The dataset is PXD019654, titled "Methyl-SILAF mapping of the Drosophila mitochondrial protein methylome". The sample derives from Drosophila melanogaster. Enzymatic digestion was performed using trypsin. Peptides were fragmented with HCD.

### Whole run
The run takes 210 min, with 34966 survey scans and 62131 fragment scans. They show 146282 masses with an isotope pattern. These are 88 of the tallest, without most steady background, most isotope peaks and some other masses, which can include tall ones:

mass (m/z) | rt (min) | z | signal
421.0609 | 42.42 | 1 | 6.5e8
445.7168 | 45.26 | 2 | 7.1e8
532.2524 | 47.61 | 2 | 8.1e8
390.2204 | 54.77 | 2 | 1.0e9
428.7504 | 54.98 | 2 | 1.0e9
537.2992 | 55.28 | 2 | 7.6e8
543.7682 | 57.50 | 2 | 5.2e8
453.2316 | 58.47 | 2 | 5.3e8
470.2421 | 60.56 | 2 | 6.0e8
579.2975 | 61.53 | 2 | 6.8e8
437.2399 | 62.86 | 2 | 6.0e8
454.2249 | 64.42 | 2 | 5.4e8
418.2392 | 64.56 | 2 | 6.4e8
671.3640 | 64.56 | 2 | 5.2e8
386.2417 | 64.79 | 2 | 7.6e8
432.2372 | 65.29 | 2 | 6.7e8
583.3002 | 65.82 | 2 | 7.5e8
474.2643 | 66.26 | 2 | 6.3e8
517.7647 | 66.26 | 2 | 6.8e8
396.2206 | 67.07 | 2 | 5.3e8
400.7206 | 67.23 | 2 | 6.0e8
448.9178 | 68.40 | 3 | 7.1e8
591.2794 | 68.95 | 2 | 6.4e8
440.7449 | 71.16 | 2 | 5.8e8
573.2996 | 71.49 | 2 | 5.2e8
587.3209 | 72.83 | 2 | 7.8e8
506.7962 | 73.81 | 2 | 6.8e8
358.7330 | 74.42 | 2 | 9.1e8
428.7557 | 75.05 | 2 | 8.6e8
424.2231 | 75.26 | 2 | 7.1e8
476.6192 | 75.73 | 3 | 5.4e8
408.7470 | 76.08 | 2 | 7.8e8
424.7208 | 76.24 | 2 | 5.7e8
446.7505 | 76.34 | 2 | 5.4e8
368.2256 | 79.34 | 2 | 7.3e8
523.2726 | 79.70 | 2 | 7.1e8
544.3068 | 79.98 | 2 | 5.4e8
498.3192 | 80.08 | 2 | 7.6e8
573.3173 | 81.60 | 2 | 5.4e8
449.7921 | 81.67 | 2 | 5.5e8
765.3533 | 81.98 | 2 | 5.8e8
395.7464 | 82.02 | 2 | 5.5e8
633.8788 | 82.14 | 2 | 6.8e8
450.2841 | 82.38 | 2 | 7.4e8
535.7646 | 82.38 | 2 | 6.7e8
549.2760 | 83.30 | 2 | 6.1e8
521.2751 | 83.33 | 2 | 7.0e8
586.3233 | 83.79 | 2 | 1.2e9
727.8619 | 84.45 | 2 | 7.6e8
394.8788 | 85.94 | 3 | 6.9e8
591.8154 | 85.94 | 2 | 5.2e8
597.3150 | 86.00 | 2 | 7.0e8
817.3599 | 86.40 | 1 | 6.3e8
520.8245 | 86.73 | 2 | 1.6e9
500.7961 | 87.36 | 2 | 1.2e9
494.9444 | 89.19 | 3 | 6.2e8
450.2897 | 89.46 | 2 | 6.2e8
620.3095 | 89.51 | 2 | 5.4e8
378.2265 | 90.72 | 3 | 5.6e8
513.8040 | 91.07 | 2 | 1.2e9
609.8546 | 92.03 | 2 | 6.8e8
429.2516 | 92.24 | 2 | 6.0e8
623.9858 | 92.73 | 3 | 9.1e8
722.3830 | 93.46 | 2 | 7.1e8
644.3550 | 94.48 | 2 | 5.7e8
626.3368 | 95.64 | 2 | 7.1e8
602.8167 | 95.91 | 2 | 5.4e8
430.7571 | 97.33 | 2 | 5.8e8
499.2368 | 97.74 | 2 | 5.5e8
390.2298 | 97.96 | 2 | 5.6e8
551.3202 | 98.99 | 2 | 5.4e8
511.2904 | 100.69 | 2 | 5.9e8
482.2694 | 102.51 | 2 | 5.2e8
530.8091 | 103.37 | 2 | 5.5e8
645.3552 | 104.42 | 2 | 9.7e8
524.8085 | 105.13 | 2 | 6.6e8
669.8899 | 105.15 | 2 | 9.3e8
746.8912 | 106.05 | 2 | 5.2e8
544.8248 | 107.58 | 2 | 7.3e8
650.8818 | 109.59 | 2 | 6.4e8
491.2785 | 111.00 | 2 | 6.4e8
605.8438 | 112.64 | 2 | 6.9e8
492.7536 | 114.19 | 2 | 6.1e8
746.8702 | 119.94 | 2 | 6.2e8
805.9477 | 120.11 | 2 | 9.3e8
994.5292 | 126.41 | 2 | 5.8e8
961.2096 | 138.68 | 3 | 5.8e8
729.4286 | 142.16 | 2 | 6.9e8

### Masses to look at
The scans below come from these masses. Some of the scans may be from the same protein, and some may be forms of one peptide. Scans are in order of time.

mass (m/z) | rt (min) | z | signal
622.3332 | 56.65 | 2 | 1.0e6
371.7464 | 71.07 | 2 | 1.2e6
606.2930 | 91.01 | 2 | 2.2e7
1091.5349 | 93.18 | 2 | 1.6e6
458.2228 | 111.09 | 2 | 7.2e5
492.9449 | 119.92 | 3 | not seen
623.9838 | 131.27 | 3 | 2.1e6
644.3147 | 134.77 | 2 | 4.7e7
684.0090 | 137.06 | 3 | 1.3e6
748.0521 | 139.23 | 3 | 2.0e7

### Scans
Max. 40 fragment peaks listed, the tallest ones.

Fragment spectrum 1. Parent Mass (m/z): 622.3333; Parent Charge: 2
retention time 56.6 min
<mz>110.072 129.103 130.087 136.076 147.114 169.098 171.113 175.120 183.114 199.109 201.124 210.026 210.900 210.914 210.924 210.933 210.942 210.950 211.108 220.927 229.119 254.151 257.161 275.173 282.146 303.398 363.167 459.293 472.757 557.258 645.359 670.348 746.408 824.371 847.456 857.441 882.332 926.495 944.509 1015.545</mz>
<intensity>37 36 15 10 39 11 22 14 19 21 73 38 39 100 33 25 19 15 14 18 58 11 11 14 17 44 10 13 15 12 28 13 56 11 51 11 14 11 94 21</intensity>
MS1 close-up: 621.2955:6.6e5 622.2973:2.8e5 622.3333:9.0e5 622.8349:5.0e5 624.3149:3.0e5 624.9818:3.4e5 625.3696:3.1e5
Hits:
1) EVAPTTGEAIQK 99%
Protein: Charged multivesicular body protein 4 (shrb, Q8T0Q4)
Explained peaks:
ion	m/z
y9	944.509
a2	201.124
b2	229.119
y7	746.408
y8	847.456
y1	147.114
y1-H2O	129.103
y6	645.359
int. VA	171.113
y10	1015.545
int. PT	199.109
b3-H2O	282.146
y9²⁺	472.757
y1-NH3	130.087
y2	275.173
b2-H2O	211.108
y4	459.293
int. PTTGEA	557.258
y9-H2O	926.495
y2-H2O	257.161
int. AP	169.098

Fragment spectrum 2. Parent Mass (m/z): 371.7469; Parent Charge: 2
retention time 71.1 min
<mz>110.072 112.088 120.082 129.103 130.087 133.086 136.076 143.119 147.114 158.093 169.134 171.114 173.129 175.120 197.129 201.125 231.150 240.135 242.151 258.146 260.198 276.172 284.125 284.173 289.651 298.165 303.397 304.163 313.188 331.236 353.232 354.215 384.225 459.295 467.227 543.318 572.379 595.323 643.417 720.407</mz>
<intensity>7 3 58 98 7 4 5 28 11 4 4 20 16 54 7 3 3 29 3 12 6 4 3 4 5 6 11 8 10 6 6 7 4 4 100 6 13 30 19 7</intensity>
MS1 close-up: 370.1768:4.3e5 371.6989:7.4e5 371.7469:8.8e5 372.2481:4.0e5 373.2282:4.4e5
Hits:
1) VALQALK 99%
Protein: Charged multivesicular body protein 4 (shrb, Q8T0Q4)
Explained peaks:
ion	m/z
y1-H2O	129.103
a2	143.119
b2	171.114
y6	643.417
y5	572.379
y1	147.114
y1-NH3	130.087
y3	331.236
y2	260.198
y4	459.295

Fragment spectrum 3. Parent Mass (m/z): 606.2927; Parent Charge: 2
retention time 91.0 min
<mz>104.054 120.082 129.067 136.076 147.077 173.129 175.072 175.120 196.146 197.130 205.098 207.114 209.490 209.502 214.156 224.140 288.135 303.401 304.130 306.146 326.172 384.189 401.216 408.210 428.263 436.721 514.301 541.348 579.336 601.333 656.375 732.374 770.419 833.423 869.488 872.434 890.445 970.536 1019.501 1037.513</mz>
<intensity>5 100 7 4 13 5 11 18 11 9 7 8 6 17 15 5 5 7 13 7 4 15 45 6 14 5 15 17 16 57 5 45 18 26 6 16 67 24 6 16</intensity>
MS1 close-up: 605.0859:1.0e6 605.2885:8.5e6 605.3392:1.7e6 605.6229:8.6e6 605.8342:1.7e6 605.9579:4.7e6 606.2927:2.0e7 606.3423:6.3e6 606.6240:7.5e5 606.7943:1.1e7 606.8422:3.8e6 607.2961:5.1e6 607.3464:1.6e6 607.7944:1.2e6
Hits:
1) SSFGTMSLPER 99%
Protein: Persulfide dioxygenase ETHE1, mitochondrial (CG30022;CG30023, Q86PD3)
Explained peaks:
ion	m/z
immonium F	120.082
y8	890.445
y5	601.333
y3	401.216
y6	732.374
y7	833.423
y1	175.120
y9	1037.513
y8-H2O	872.434
y4	514.301
y3-NH3	384.189
a2	147.077
b3-H2O	304.130
b2	175.072
int. FGT	306.146
int. FG	205.098
y9-H2O	1019.501
y7-H2O²⁺	408.210
int. FGT-H2O	288.135
immonium M	104.054
y8-H2O²⁺	436.721

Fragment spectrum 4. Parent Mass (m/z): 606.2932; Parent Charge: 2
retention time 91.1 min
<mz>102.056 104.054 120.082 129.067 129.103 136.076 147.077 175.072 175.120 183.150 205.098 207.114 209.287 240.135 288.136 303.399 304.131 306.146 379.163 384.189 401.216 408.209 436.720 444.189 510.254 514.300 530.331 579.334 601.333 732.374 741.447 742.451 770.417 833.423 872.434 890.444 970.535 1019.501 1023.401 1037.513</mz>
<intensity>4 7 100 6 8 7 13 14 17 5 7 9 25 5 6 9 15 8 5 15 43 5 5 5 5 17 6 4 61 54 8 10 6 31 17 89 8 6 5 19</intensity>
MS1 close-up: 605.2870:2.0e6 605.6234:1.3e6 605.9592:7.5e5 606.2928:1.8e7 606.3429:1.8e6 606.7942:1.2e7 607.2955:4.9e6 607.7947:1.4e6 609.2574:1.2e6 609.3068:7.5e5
The same precursor as scan 3 and at about the same time. Recurring here: that scan's y1, y3, y4, y5, y6, y7, y8 and y9.
Hits:
1) SSFGTMSLPER 99%
Protein: Persulfide dioxygenase ETHE1, mitochondrial (CG30022;CG30023, Q86PD3)
Explained peaks:
ion	m/z
immonium F	120.082
y8	890.444
y5	601.333
y6	732.374
y3	401.216
y7	833.423
y9	1037.513
y1	175.120
y4	514.300
y8-H2O	872.434
b3-H2O	304.131
y3-NH3	384.189
b2	175.072
a2	147.077
int. FGT	306.146
immonium M	104.054
int. FG	205.098
int. FGT-H2O	288.136
y9-H2O	1019.501
y7-H2O²⁺	408.209
y8-H2O²⁺	436.720
y9-H2O²⁺	510.254
b4	379.163
immonium E	102.056

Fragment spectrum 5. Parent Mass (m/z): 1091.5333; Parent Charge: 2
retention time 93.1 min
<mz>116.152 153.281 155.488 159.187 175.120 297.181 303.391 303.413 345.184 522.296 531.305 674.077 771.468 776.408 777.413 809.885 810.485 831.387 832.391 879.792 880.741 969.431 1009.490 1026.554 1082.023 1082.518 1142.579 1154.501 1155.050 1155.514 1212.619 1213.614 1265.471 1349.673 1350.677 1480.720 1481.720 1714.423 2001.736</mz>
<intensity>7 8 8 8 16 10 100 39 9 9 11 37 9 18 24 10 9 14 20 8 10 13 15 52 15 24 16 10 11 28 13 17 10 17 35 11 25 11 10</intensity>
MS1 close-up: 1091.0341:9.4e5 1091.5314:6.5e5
Hits:
1) YAINTHMHADHITGSGWLR selected as M+2 85%
Protein: Persulfide dioxygenase ETHE1, mitochondrial (CG30022;CG30023, Q86PD3)
Explained peaks:
ion	m/z
y9	1026.554
y12 iso1	1350.677
b10 iso1	1155.514
y13 iso1	1481.720
y7 iso1	777.413
prec-NH3²⁺ iso1	1082.518
b7 iso1	832.391
y7	776.408
y11 iso1	1213.614
y12	1349.673
y1	175.120
prec-NH3²⁺	1082.023
b7	831.387
y11	1212.619
y13	1480.720
y4	531.305
b10	1154.501

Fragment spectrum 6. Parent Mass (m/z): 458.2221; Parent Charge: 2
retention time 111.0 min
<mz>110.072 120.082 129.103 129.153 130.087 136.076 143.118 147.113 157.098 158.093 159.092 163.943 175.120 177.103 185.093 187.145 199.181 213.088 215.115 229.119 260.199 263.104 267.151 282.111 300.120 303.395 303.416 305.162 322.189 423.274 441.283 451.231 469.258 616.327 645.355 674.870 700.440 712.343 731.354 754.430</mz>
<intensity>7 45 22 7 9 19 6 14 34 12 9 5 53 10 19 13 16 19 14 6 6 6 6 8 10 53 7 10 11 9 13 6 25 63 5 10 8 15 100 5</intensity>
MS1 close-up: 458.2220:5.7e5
Hits:
1) SPDFFFR 99%
Protein: Persulfide dioxygenase ETHE1, mitochondrial (CG30022;CG30023, Q86PD3)
Explained peaks:
ion	m/z
y5	731.354
y4	616.327
y1	175.120
immonium F	120.082
a2	157.098
y3	469.258
b2	185.093
int. PD	213.088
y1-NH3	158.093
y2	322.189
y2-NH3	305.162
b3	300.120
b3-H2O	282.111
int. DF	263.104

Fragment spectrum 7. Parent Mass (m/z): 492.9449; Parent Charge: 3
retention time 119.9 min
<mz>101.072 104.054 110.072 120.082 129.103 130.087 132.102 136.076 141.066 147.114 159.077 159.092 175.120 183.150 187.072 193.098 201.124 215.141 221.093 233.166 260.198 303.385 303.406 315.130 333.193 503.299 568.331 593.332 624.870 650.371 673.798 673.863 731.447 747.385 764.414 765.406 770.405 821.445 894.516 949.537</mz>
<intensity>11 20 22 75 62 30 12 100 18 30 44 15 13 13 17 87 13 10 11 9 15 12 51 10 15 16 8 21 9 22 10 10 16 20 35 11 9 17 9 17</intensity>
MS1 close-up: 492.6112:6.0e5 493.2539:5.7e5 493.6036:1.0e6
Hits:
1) DAQLVKDLGFELK selected as M+1 99%
Protein: Persulfide dioxygenase ETHE1, mitochondrial (CG30022;CG30023, Q86PD3)
Explained peaks:
ion	m/z
immonium F	120.082
y1-H2O	129.103
a2	159.077
y1	147.114
y1-NH3	130.087
y5	593.332
b2	187.072
y7	821.445
y8	949.537
y2	260.198
immonium Q	101.072
b3	315.130
b7	770.405

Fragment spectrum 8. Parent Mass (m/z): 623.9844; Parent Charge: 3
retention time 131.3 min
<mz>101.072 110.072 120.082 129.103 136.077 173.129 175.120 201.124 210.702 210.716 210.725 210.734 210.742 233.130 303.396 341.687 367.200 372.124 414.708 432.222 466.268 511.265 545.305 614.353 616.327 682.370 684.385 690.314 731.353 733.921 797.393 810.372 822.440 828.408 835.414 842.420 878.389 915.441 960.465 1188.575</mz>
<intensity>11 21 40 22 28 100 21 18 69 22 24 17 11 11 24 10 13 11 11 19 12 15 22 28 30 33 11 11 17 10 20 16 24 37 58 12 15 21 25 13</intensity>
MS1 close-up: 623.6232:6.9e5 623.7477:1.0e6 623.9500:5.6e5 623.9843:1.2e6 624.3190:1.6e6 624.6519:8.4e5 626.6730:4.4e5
Against scan 6, this peptide measures about 954.50 Da heavier. The peaks in common include that scan's y1, y4 and y5.
Hits:
1) SLPERQPFSPDFFFR 90%
Protein: Persulfide dioxygenase ETHE1, mitochondrial (CG30022;CG30023, Q86PD3)
Explained peaks:
ion	m/z
a2	173.129
y13²⁺	835.414
immonium F	120.082
y6	828.408
y4	616.327
y1	175.120
y7	915.441
b2	201.124
y5	731.353
int. PERQ	511.265
immonium Q	101.072
y6²⁺	414.708

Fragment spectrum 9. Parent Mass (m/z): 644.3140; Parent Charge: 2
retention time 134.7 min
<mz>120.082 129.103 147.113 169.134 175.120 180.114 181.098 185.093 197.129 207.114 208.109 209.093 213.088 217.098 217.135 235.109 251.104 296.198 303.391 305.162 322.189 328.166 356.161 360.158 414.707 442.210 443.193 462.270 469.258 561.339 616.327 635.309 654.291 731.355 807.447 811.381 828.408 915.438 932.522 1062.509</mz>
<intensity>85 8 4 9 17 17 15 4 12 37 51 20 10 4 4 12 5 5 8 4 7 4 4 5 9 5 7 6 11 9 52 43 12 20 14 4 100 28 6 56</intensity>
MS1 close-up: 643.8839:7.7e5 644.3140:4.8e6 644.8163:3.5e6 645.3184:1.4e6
Against scan 6, this peptide measures about 372.18 Da heavier. Shared peaks include scan 6's y1, y2, y3, y4 and y5.
Hits:
1) QPFSPDFFFR 99%
Protein: Persulfide dioxygenase ETHE1, mitochondrial (CG30022;CG30023, Q86PD3)
Explained peaks:
ion	m/z
y6	828.408
immonium F	120.082
y8	1062.509
y4	616.327
b2-H2O	208.109
prec-H2O²⁺	635.309
int. FS-CO	207.114
y7	915.438
y5	731.355
b2-NH3	209.093
y1	175.120
b6-H2O	654.291
int. FS	235.109
y3	469.258
int. PD	213.088
y6²⁺	414.707
b4-NH3	443.193
y2	322.189
int. PDF	360.158
b4-H2O	442.210
int. SP	185.093
int. FS-H2O	217.098
y2-NH3	305.162
b3-NH3	356.161
y6-NH3	811.381

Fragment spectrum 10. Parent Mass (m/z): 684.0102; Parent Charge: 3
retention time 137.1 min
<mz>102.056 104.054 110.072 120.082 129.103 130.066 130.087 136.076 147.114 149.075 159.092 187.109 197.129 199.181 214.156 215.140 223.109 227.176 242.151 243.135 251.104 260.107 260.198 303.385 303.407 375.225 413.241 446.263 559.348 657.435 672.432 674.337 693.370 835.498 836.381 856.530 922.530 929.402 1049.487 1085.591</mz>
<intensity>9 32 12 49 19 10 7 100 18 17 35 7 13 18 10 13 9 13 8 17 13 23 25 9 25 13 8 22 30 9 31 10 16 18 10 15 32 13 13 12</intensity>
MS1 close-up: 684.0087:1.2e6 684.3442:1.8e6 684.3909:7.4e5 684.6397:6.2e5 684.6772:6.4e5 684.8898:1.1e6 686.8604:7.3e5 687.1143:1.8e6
Hits:
1) QLFDGESSTYSYLLADLK 99%
Protein: Persulfide dioxygenase ETHE1, mitochondrial (CG30022;CG30023, Q86PD3)
Explained peaks:
ion	m/z
immonium Y	136.076
immonium F	120.082
y8	922.530
y6	672.432
y5	559.348
y2	260.198
y4	446.263
y1-H2O	129.103
y1	147.114
y7	835.498
int. LL-CO	199.181
int. LL	227.176
y3	375.225
int. YS	251.104
y9	1085.591
a2	214.156
int. YS-CO	223.109
immonium E	102.056
b2	242.151
int. LLAD	413.241
y1-NH3	130.087

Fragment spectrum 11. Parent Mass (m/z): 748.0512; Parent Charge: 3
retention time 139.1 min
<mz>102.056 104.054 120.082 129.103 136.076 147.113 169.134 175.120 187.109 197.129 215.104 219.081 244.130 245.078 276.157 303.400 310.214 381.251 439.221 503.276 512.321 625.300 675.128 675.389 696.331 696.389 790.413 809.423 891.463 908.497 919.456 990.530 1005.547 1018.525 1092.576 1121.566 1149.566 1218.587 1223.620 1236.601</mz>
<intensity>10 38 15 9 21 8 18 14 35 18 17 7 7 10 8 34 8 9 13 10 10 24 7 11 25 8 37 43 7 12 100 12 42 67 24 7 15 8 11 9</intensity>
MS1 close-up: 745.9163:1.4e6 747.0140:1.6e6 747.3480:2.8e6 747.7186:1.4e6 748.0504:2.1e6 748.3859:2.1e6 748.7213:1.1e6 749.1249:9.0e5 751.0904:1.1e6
Hits: not identified

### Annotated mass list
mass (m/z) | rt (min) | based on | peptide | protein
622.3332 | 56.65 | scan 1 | EVAPTTGEAIQK | shrb
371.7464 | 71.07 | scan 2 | VALQALK | shrb
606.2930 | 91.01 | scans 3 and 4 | SSFGTMSLPER | Persulfide dioxygenase ETHE1, mitochondrial (Q86PD3)
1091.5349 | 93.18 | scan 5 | YAINTHMHADHITGSGWLR selected as M+2 | Persulfide dioxygenase ETHE1, mitochondrial (Q86PD3)
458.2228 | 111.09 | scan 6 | SPDFFFR | Persulfide dioxygenase ETHE1, mitochondrial (Q86PD3)
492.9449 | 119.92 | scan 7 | DAQLVKDLGFELK selected as M+1 | Persulfide dioxygenase ETHE1, mitochondrial (Q86PD3)
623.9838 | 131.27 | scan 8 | SLPERQPFSPDFFFR | Persulfide dioxygenase ETHE1, mitochondrial (Q86PD3)
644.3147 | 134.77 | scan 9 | QPFSPDFFFR | Persulfide dioxygenase ETHE1, mitochondrial (Q86PD3)
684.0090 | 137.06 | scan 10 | QLFDGESSTYSYLLADLK | Persulfide dioxygenase ETHE1, mitochondrial (Q86PD3)
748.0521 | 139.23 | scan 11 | no label | -

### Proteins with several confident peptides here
- Scans 1 and 2: 2 peptides of Charged multivesicular body protein 4 (shrb, Q8T0Q4). These scans cover residues 13-24 and 60-66 of its 226 residues.
- Scans 3, 4, 5, 6, 7, 8, 9 and 10: 7 peptides of Persulfide dioxygenase ETHE1, mitochondrial (CG30022;CG30023, Q86PD3). These scans cover residues 31-69 and 86-117 of its 279 residues.